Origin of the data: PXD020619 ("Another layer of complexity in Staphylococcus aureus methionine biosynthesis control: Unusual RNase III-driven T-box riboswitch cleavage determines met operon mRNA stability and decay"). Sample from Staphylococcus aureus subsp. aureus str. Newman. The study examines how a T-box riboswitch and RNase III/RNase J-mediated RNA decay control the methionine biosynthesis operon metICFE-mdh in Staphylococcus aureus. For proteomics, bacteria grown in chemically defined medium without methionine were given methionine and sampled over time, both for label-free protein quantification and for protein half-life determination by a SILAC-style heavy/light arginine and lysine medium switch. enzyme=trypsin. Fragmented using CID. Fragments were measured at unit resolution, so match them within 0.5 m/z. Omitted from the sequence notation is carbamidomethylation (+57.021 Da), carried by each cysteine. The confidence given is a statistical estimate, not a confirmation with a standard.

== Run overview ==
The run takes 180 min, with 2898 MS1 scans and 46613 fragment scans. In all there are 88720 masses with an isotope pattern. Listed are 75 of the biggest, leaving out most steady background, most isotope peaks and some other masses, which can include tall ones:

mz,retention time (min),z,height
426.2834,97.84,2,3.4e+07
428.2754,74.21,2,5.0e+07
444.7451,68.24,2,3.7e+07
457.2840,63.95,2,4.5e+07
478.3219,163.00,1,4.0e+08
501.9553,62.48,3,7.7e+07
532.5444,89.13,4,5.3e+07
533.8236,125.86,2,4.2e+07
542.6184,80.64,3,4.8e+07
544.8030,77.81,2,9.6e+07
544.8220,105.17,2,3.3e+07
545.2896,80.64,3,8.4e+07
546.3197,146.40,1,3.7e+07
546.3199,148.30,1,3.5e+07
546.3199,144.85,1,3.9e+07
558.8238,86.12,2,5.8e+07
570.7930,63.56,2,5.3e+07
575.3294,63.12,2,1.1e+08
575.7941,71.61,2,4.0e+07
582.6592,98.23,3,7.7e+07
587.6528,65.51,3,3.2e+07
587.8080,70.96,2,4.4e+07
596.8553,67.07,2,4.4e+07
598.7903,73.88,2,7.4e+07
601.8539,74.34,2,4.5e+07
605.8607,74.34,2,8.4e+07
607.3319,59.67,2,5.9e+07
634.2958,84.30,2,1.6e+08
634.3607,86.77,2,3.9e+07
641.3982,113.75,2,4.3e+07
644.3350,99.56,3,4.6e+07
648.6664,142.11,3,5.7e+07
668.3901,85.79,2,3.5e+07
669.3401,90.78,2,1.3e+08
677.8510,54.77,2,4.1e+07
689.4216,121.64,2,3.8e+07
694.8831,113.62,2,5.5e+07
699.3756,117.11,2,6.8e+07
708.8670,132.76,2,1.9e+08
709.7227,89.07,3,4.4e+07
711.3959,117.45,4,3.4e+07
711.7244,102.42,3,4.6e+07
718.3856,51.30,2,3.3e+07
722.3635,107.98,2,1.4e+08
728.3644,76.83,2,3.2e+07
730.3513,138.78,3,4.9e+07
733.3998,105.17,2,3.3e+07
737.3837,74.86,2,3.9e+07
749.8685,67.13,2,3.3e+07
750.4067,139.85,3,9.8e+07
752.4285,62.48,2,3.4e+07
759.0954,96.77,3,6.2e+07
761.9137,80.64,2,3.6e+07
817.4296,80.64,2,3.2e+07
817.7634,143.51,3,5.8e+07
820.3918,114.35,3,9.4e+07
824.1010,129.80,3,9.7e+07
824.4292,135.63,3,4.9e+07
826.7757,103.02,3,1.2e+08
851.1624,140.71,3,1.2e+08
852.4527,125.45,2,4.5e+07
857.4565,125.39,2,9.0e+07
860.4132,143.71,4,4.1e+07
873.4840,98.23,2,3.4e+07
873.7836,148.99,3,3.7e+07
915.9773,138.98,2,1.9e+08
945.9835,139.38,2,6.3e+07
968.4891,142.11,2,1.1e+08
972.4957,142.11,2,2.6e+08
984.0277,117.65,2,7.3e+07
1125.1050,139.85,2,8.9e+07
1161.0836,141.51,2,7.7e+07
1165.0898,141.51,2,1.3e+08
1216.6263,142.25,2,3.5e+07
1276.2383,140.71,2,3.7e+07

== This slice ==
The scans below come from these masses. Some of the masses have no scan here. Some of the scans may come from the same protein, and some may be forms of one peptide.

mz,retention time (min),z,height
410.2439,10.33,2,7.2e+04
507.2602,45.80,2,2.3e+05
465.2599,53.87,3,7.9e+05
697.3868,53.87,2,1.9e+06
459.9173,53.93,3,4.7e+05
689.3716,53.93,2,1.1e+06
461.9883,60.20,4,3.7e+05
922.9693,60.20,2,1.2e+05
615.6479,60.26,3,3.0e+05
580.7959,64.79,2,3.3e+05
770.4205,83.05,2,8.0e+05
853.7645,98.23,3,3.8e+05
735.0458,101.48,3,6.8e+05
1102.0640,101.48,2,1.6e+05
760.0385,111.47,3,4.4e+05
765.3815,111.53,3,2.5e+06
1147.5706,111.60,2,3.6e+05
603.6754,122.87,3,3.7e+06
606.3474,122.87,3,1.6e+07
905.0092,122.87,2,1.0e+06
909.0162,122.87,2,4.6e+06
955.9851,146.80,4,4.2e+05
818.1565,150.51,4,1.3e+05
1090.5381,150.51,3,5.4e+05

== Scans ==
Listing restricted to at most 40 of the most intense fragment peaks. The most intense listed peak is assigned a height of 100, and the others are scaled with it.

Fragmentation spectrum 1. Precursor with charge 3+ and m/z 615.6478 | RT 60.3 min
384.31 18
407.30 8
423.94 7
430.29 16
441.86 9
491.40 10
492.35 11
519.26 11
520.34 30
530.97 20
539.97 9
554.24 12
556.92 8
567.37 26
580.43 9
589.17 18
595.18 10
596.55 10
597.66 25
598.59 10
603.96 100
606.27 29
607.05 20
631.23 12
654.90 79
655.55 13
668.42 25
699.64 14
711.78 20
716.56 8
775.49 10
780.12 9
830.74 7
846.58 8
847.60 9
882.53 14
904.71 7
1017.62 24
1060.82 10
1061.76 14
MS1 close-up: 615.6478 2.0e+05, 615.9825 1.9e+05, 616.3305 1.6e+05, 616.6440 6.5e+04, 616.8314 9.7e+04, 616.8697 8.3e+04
Peak assignments: 430.29 [y4], 567.37 [y5 +H], 668.42 [y6 +T], 384.31 [y7²⁺ +V], 882.53 [y8 +D], 441.86 [y8²⁺], 491.40 [y9²⁺ +V], 556.92 [y10²⁺ +M], 654.90 [y12²⁺ +PV], 711.78 [y13²⁺ +L], 780.12 [y14²⁺ +H], 830.74 [y15²⁺ +T], 539.97 [b10²⁺], 407.30 [b4-NH3], 519.26 [b5-H2O], 716.56 [b7-NH3], 423.94 [b8-H2O²⁺], 530.97 [b10-H2O²⁺], 580.43 [b11-H2O²⁺], 699.64 [b13-H2O²⁺], 520.34 [y14³⁺ or b5-NH3], 606.27 [y11²⁺ or a6]
Putative peptide: QGTHLPVMVDVTHSTGR(+10)
How sure: 0.99
Protein: DAHP synthetase-chorismate mutase (NWMN_1630, A0A0H3K927)

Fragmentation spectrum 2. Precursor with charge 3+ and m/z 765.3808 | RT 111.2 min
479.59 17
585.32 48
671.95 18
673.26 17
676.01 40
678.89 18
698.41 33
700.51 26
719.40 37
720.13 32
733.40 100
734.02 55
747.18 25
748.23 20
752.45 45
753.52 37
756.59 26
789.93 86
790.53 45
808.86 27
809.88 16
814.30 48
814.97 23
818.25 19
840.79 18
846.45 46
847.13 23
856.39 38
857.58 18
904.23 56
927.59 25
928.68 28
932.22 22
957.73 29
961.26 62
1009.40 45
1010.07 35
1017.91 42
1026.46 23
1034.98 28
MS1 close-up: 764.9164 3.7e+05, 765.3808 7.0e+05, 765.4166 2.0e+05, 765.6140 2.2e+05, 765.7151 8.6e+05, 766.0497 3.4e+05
Peak assignments: 676.01 [y12²⁺], 733.40 [y13²⁺ +D], 789.93 [y14²⁺ +I], 846.45 [y15²⁺ +L], 904.23 [y16²⁺ +D], 961.26 [y17²⁺ +N], 1017.91 [y18²⁺ +L], 678.89 [y18³⁺]
Putative peptide: EMLNDLIDSNK(+8)GPFNDNTIK(+8)
How sure: 0.90
Protein: DAHP synthetase-chorismate mutase (NWMN_1630, A0A0H3K927)

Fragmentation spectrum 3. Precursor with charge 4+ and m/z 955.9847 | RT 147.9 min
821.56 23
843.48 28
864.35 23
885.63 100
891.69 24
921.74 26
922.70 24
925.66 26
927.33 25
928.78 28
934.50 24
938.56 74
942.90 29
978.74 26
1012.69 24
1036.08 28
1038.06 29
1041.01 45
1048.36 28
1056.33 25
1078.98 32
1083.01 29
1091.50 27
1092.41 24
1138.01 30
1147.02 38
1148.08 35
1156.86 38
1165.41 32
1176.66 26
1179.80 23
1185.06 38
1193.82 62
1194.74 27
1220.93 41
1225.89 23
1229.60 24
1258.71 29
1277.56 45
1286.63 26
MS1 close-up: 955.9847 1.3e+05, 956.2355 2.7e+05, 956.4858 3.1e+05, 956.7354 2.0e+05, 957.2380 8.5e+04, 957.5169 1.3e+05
Peak assignments: 1012.69 [y17²⁺], 1041.01 [y18²⁺ +G], 1091.50 [y19²⁺ +T], 1165.41 [y20²⁺ +F], 1193.82 [y21²⁺ +G], 1229.60 [y22²⁺ +A], 1286.63 [y24²⁺ +GG], 928.78 [y26³⁺ +LV]
Putative peptide: EK(+8)DDNDLSILVGGAGFTGVEFLGELTDR(+10)IPELCSK(+8)
How sure: 0.85
Protein: Type II NADH:quinone oxidoreductase (SAV0941, Q99VE0)

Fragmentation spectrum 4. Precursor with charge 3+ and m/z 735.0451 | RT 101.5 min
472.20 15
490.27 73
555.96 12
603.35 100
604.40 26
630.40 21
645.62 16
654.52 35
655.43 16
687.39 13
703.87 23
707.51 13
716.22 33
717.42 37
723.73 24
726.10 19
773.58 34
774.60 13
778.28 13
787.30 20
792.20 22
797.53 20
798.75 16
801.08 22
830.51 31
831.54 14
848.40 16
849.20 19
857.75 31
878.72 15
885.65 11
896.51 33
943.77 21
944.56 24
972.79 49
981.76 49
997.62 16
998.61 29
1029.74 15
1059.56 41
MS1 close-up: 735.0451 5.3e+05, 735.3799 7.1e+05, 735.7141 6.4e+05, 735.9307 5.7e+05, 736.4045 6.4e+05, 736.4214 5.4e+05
Peak assignments: 490.27 [y5], 603.35 [y6 +I], 773.58 [y8 +GI], 830.51 [y9 +G], 944.56 [y10 +N], 1059.56 [y11 +D], 654.52 [y13²⁺ +TF], 703.87 [y14²⁺ +V], 981.76 [y19²⁺], 797.53 [b7], 896.51 [b8 +V], 997.62 [b9 +T], 630.40 [b11²⁺ +FD], 687.39 [b12²⁺ +N], 716.22 [b13²⁺ +G], 801.08 [b15²⁺ +GI], 857.75 [b16²⁺ +I], 943.77 [b18²⁺ +GD], 792.20 [b15-H2O²⁺], 604.40 [y6 13C], 774.60 [y8 13C], 831.54 [y9 13C]
Putative peptide: LKPEDTIVTFDNGGIIGDGNK
How sure: 0.99
Protein: DAHP synthetase-chorismate mutase (NWMN_1630, A0A0H3K927)

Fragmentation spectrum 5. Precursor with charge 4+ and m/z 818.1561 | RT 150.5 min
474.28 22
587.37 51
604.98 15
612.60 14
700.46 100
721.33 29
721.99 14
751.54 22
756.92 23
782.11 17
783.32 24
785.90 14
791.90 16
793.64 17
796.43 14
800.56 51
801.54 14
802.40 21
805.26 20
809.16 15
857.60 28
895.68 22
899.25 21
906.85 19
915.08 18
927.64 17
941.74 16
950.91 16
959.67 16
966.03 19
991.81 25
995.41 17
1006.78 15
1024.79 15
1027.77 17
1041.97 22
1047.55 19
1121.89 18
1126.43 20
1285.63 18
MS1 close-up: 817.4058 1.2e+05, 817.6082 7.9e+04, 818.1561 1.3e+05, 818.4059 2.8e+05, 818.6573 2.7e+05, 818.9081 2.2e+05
Peak assignments: 474.28 [y3 +CER(+10)], 587.37 [y4 +L], 700.46 [y5 +I], 927.64 [y7 +NI], 756.92 [y13²⁺], 959.67 [y16²⁺ +EYI], 995.41 [y17²⁺ +A], 1047.55 [b10], 915.08 [b17²⁺], 1285.63 [b24²⁺], 796.43 [y6-NH3]
Putative peptide: GLSATIEEFVYAAEYIASQGNQNIILCER(+10)
How sure: 0.90
Protein: DAHP synthetase-chorismate mutase (NWMN_1630, A0A0H3K927)

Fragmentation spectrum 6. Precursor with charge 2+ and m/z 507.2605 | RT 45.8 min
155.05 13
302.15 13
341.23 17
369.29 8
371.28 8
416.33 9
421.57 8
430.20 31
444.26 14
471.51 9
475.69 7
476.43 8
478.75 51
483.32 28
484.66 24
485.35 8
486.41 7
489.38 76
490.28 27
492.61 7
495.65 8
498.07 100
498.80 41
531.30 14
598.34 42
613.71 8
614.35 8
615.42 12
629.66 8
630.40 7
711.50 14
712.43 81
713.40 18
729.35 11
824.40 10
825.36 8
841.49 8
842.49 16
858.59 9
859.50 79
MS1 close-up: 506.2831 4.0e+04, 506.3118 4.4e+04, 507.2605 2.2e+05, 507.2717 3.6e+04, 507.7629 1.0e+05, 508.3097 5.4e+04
Peak assignments: 369.29 [y3 +TIK(+8)], 483.32 [y4 +N], 598.34 [y5 +D], 712.43 [y6 +N], 859.50 [y7 +F], 430.20 [y7²⁺], 478.75 [y8²⁺ +P], 302.15 [b3 +GPF], 416.33 [b4 +N], 531.30 [b5 +D], 729.35 [b7-NH3], 155.05 [b2 or y1], 841.49 [y7-H2O or b8-H2O], 842.49 [y7-NH3 or b8-NH3], 498.07 [p-H2O²⁺], 713.40 [y6 13C]
Putative peptide: GPFNDNTIK(+8)
How sure: 0.99
Protein: DAHP synthetase-chorismate mutase (NWMN_1630, A0A0H3K927)

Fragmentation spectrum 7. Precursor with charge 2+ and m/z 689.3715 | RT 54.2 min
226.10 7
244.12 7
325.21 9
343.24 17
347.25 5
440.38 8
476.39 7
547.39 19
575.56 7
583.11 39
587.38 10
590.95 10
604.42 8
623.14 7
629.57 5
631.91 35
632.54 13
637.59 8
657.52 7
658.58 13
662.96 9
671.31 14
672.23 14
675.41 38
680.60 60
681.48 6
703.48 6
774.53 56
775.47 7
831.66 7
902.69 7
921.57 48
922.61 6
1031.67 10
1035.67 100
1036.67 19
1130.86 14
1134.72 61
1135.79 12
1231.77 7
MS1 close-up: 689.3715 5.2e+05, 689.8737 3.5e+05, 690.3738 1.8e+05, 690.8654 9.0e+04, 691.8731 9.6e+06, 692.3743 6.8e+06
Peak assignments: 347.25 [y3 +VTK], 476.39 [y4 +E], 547.39 [y5 +A], 675.41 [y6 +Q], 774.53 [y7 +V], 921.57 [y8 +F], 1035.67 [y9 +N], 1134.72 [y10 +V], 631.91 [y11²⁺ +K], 244.12 [b2 +DK], 343.24 [b3 +V], 604.42 [b5 +NF], 703.48 [b6 +V], 831.66 [b7 +Q], 902.69 [b8 +A], 1031.67 [b9 +E], 1130.86 [b10 +V], 1231.77 [b11 +T], 657.52 [y6-H2O], 623.14 [y11-H2O²⁺], 226.10 [b2-H2O], 325.21 [b3-H2O], 440.38 [b4-NH3], 587.38 [b5-NH3], 680.60 [p-H2O²⁺], 775.47 [y7 13C], 922.61 [y8 13C], 1036.67 [y9 13C], 1135.79 [y10 13C]
Putative peptide: DKVNFVQAEVTK
How sure: 0.99
Protein: Type II NADH:quinone oxidoreductase (SAV0941, Q99VE0)

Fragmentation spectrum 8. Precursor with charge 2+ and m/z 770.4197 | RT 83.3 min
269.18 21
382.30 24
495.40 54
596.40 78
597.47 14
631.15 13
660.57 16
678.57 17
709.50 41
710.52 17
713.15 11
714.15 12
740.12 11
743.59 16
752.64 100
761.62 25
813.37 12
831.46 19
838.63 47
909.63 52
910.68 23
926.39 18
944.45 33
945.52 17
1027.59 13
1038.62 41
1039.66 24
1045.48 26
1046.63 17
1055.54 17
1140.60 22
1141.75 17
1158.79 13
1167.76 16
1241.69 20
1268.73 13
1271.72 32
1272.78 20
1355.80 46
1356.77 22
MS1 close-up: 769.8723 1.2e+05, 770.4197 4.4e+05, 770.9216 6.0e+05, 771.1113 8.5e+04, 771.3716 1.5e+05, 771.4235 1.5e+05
Peak assignments: 269.18 [y2 +NK(+8)], 382.30 [y3 +I], 495.40 [y4 +L], 596.40 [y5 +T], 709.50 [y6 +I], 838.63 [y7 +E], 909.63 [y8 +A], 1038.62 [y9 +E], 1167.76 [y10 +E], 1268.73 [y11 +T], 1355.80 [y12 +S], 678.57 [y12²⁺], 831.46 [b8], 944.45 [b9 +I], 1045.48 [b10 +T], 1271.72 [b12 +LI], 813.37 [b8-H2O], 926.39 [b9-H2O], 1027.59 [b10-H2O], 1140.60 [b11-H2O], 761.62 [p-H2O²⁺], 597.47 [y5 13C], 710.52 [y6 13C], 910.68 [y8 13C], 945.52 [b9 13C], 1039.66 [y9 13C], 1046.63 [b10 13C], 1141.75 [b11-H2O 13C], 1272.78 [b12 13C], 1356.77 [y12 13C]
Putative peptide: AISTEEAEITLINK(+8)
How sure: 0.99
Protein: Type II NADH:quinone oxidoreductase (SAV0941, Q99VE0)

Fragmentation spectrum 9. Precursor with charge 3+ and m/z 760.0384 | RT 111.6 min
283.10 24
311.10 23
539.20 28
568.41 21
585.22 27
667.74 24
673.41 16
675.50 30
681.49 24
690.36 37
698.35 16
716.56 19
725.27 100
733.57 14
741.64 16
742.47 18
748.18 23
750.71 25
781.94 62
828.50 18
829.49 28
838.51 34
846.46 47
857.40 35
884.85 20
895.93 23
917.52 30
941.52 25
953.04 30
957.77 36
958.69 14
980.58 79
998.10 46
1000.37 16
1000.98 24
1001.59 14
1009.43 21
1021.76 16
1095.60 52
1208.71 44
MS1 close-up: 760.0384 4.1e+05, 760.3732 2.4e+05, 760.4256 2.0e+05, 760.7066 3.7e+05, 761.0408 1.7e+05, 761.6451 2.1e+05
Compared with scan 2, this peptide measures about 16.03 Da lighter. Shifted by that mass, divided by the ion's charge: that scan's y13²⁺ to 725.27, y14²⁺ to 781.94, y15²⁺ to 838.51, y16²⁺ to 895.93, y17²⁺ to 953.04.
Peak assignments: 725.27 [y13²⁺], 781.94 [y14²⁺ +I], 838.51 [y15²⁺ +L], 895.93 [y16²⁺ +D], 953.04 [y17²⁺ +N], 1009.43 [y18²⁺ +L], 673.41 [y18³⁺], 829.49 [b7], 585.22 [b5-H2O], 698.35 [b6-H2O], 716.56 [y13-H2O²⁺ or b6]
Putative peptide: EMLNDLIDSNKGPFNDNTIK
How sure: 0.90
Protein: DAHP synthetase-chorismate mutase (NWMN_1630, A0A0H3K927)

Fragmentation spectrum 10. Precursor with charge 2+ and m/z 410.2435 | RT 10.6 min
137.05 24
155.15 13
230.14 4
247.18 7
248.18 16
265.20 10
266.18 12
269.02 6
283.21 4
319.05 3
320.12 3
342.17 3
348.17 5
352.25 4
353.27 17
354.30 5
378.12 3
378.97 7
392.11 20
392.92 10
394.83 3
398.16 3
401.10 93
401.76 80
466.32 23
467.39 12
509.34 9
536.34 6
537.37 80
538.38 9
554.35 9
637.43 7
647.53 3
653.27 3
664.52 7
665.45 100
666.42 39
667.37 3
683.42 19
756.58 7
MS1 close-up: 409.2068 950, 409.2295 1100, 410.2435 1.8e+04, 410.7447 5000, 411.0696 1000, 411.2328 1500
Peak assignments: 155.15 [y1 +K(+8)], 283.21 [y2 +Q], 354.30 [y3 +A], 467.39 [y4 +L], 353.27 [b3 +R(+10)GE], 466.32 [b4 +L], 537.37 [b5 +A], 665.45 [b6 +Q], 265.20 [y2-H2O], 266.18 [y2-NH3], 647.53 [b6-H2O], 509.34 [a5], 637.43 [a6], 401.10 [p-H2O²⁺], 538.38 [b5 13C], 666.42 [b6 13C]
Putative peptide: R(+10)GELAQK(+8)
How sure: 0.99
Protein: DAHP synthetase-chorismate mutase (NWMN_1630, A0A0H3K927)

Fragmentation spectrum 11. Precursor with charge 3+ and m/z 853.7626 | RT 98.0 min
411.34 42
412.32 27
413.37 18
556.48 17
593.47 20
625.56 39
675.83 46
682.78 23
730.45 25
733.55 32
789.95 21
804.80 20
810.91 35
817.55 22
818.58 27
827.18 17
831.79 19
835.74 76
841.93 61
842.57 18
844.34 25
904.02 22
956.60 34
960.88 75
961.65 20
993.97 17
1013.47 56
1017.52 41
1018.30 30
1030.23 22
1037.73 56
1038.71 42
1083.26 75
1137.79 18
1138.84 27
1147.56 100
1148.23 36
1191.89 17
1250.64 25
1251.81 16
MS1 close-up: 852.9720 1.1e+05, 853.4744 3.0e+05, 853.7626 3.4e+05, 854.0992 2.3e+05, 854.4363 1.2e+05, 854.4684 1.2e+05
Relative to scan 2, the neutral mass is about 265.15 Da heavier. The peaks in common include scan 2's y12²⁺, y13²⁺, y14²⁺, y16²⁺, y17²⁺ and y18²⁺.
Peak assignments: 956.60 [y8], 1013.47 [y9 +G], 675.83 [y12²⁺ +SNK(+8)], 733.55 [y13²⁺ +D], 789.95 [y14²⁺ +I], 904.02 [y16²⁺ +DL], 960.88 [y17²⁺ +N], 1017.52 [y18²⁺ +L], 1083.26 [y19²⁺ +M], 1147.56 [y20²⁺ +E], 810.91 [y21³⁺ +K(+8)], 841.93 [b15-H2O²⁺], 1030.23 [b18-H2O²⁺], 1137.79 [b20-H2O²⁺]
Putative peptide: EK(+8)EMLNDLIDSNK(+8)GPFNDNTIK(+8)
How sure: 0.99
Protein: DAHP synthetase-chorismate mutase (NWMN_1630, A0A0H3K927)

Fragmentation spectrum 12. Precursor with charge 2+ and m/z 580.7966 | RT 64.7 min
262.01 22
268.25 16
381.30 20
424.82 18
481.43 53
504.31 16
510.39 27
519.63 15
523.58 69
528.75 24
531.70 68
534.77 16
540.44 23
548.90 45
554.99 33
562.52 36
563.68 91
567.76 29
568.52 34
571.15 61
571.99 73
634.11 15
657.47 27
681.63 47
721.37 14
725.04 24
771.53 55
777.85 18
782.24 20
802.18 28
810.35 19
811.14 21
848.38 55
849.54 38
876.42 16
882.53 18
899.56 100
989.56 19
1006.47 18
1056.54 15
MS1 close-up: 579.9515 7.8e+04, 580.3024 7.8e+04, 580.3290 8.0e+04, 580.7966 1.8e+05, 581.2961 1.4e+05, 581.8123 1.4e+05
Peak assignments: 268.25 [y2 +LK(+8)], 381.30 [y3 +L], 510.39 [y4 +E], 657.47 [y5 +F], 771.53 [y6 +N], 899.56 [y7 +Q], 262.01 [b2 +NM(ox)], 504.31 [b4 +QN], 1006.47 [b8], 882.53 [y7-NH3], 876.42 [b7-NH3], 989.56 [b8-NH3], 571.99 [p-H2O²⁺]
Putative peptide: NM(ox)QNFELLK(+8)
How sure: 0.99
Protein: DAHP synthetase-chorismate mutase (NWMN_1630, A0A0H3K927)

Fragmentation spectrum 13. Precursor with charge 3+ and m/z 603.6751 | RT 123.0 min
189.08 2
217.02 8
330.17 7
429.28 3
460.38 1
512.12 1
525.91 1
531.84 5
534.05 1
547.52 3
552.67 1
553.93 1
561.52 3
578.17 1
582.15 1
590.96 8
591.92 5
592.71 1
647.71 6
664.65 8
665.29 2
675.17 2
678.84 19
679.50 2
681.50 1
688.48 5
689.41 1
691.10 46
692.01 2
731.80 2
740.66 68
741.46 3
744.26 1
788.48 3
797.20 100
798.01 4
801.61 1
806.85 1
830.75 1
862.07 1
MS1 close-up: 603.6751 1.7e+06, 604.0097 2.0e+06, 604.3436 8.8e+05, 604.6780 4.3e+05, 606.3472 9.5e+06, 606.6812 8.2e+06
Peak assignments: 688.48 [y6], 590.96 [y10²⁺], 647.71 [y11²⁺ +L], 691.10 [y12²⁺ +S], 740.66 [y13²⁺ +V], 797.20 [y14²⁺ +I], 531.84 [y14³⁺], 217.02 [b2 +SE], 330.17 [b3 +I], 429.28 [b4 +V], 561.52 [b10²⁺], 689.41 [y6 13C]
Putative peptide: SEIVSLNHQILDLLSK
How sure: 0.99
Protein: DAHP synthetase-chorismate mutase (NWMN_1630, A0A0H3K927)

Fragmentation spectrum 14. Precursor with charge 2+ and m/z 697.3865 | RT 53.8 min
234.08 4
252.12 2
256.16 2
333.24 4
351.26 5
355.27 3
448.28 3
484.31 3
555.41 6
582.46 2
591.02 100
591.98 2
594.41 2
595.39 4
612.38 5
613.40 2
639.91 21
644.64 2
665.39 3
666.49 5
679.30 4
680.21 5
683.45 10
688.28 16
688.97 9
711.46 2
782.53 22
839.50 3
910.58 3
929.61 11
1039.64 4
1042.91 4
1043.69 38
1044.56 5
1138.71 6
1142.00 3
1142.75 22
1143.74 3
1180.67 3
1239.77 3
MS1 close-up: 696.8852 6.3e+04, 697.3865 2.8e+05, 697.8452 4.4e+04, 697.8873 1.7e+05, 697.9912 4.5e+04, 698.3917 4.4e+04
Peak assignments: 256.16 [y2 +TK(+8)], 355.27 [y3 +V], 484.31 [y4 +E], 555.41 [y5 +A], 683.45 [y6 +Q], 782.53 [y7 +V], 929.61 [y8 +F], 1043.69 [y9 +N], 1142.75 [y10 +V], 639.91 [y11²⁺ +K(+8)], 351.26 [b3 +DK(+8)V], 612.38 [b5 +NF], 711.46 [b6 +V], 839.50 [b7 +Q], 910.58 [b8 +A], 1039.64 [b9 +E], 1138.71 [b10 +V], 1239.77 [b11 +T], 665.39 [y6-H2O], 666.49 [y6-NH3], 234.08 [b2-H2O], 448.28 [b4-NH3], 594.41 [b5-H2O], 595.39 [b5-NH3], 688.28 [p-H2O²⁺], 613.40 [b5 13C], 1044.56 [y9 13C], 1143.74 [y10 13C]
Putative peptide: DK(+8)VNFVQAEVTK(+8)
How sure: 0.99
Protein: Type II NADH:quinone oxidoreductase (SAV0941, Q99VE0)

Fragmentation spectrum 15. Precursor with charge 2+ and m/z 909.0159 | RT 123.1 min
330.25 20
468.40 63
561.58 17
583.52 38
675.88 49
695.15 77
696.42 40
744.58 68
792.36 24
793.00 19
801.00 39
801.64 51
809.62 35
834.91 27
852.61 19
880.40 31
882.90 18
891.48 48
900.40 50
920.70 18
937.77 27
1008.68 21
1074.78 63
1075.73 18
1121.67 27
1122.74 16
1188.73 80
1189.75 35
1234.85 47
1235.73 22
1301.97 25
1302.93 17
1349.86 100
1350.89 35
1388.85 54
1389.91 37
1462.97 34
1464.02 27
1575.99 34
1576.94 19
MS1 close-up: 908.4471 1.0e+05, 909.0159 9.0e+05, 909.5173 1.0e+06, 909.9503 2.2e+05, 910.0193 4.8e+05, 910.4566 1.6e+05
Against scan 13, this peptide measures about 8.01 Da heavier. Recurring here: that scan's b3 and b10²⁺. Shifted by that mass, divided by the ion's charge: that scan's y6 to 696.42, y12²⁺ to 695.15, y13²⁺ to 744.58, y14²⁺ to 801.00.
Peak assignments: 468.40 [y4], 583.52 [y5 +D], 696.42 [y6 +L], 809.62 [y7 +I], 937.77 [y8 +Q], 1074.78 [y9 +H], 1188.73 [y10 +N], 1301.97 [y11 +L], 1388.85 [y12 +S], 695.15 [y12²⁺], 744.58 [y13²⁺ +V], 801.00 [y14²⁺ +I], 330.25 [b3 +SEI], 880.40 [b8], 1008.68 [b9 +Q], 1121.67 [b10 +I], 561.58 [b10²⁺], 1234.85 [b11 +L], 1349.86 [b12 +D], 1462.97 [b13 +L], 1575.99 [b14 +L], 920.70 [y8-NH3], 852.61 [a8], 792.36 [y14-H2O²⁺ or y7-NH3], 900.40 [p-H2O²⁺], 1075.73 [y9 13C], 1122.74 [b10 13C], 1189.75 [y10 13C], 1235.73 [b11 13C], 1302.93 [y11 13C], 1350.89 [b12 13C], 1389.91 [y12 13C], 1464.02 [b13 13C], 1576.94 [b14 13C]
Putative peptide: SEIVSLNHQILDLLSK(+8)
How sure: 0.99
Protein: DAHP synthetase-chorismate mutase (NWMN_1630, A0A0H3K927)

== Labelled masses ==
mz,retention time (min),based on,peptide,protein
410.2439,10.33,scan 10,R(+10)GELAQK(+8),DAHP synthetase-chorismate mutase (A0A0H3K927)
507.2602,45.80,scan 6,GPFNDNTIK(+8),DAHP synthetase-chorismate mutase (A0A0H3K927)
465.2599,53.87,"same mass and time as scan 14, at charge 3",DK(+8)VNFVQAEVTK(+8),SAV0941
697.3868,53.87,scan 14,DK(+8)VNFVQAEVTK(+8),SAV0941
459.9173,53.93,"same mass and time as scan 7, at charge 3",DKVNFVQAEVTK,SAV0941
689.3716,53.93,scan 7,DKVNFVQAEVTK,SAV0941
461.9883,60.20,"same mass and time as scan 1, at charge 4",QGTHLPVMVDVTHSTGR(+10),DAHP synthetase-chorismate mutase (A0A0H3K927)
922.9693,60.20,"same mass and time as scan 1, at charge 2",QGTHLPVMVDVTHSTGR(+10),DAHP synthetase-chorismate mutase (A0A0H3K927)
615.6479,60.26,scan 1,QGTHLPVMVDVTHSTGR(+10),DAHP synthetase-chorismate mutase (A0A0H3K927)
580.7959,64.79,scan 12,NM(ox)QNFELLK(+8),DAHP synthetase-chorismate mutase (A0A0H3K927)
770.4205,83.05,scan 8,AISTEEAEITLINK(+8),SAV0941
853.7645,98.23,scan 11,EK(+8)EMLNDLIDSNK(+8)GPFNDNTIK(+8),DAHP synthetase-chorismate mutase (A0A0H3K927)
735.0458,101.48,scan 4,LKPEDTIVTFDNGGIIGDGNK,DAHP synthetase-chorismate mutase (A0A0H3K927)
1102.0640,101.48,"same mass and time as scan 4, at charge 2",LKPEDTIVTFDNGGIIGDGNK,DAHP synthetase-chorismate mutase (A0A0H3K927)
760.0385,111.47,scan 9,EMLNDLIDSNKGPFNDNTIK,DAHP synthetase-chorismate mutase (A0A0H3K927)
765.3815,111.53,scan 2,EMLNDLIDSNK(+8)GPFNDNTIK(+8),DAHP synthetase-chorismate mutase (A0A0H3K927)
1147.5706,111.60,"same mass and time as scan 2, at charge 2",EMLNDLIDSNK(+8)GPFNDNTIK(+8),DAHP synthetase-chorismate mutase (A0A0H3K927)
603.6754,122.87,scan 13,SEIVSLNHQILDLLSK,DAHP synthetase-chorismate mutase (A0A0H3K927)
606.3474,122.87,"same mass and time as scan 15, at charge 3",SEIVSLNHQILDLLSK(+8),DAHP synthetase-chorismate mutase (A0A0H3K927)
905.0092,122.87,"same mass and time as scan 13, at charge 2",SEIVSLNHQILDLLSK,DAHP synthetase-chorismate mutase (A0A0H3K927)
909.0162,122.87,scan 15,SEIVSLNHQILDLLSK(+8),DAHP synthetase-chorismate mutase (A0A0H3K927)
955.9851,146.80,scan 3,EK(+8)DDNDLSILVGGAGFTGVEFLGELTDR(+10)IPELCSK(+8),SAV0941
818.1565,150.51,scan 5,GLSATIEEFVYAAEYIASQGNQNIILCER(+10),DAHP synthetase-chorismate mutase (A0A0H3K927)
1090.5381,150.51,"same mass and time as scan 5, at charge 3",GLSATIEEFVYAAEYIASQGNQNIILCER(+10),DAHP synthetase-chorismate mutase (A0A0H3K927)

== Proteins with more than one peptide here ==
- Scans 1, 2, 4, 5, 6, 9, 10, 11, 12, 13 and 15: 9 peptides of DAHP synthetase-chorismate mutase (NWMN_1630, A0A0H3K927). These scans cover residues 10-32, 50-71, 99-119, 211-219, 233-261 and 284-300 of its 363 residues.
- Scans 3, 7, 8 and 14: 3 peptides of Type II NADH:quinone oxidoreductase (SAV0941, Q99VE0). These scans cover residues 27-40, 74-85 and 153-187 of its 402 residues.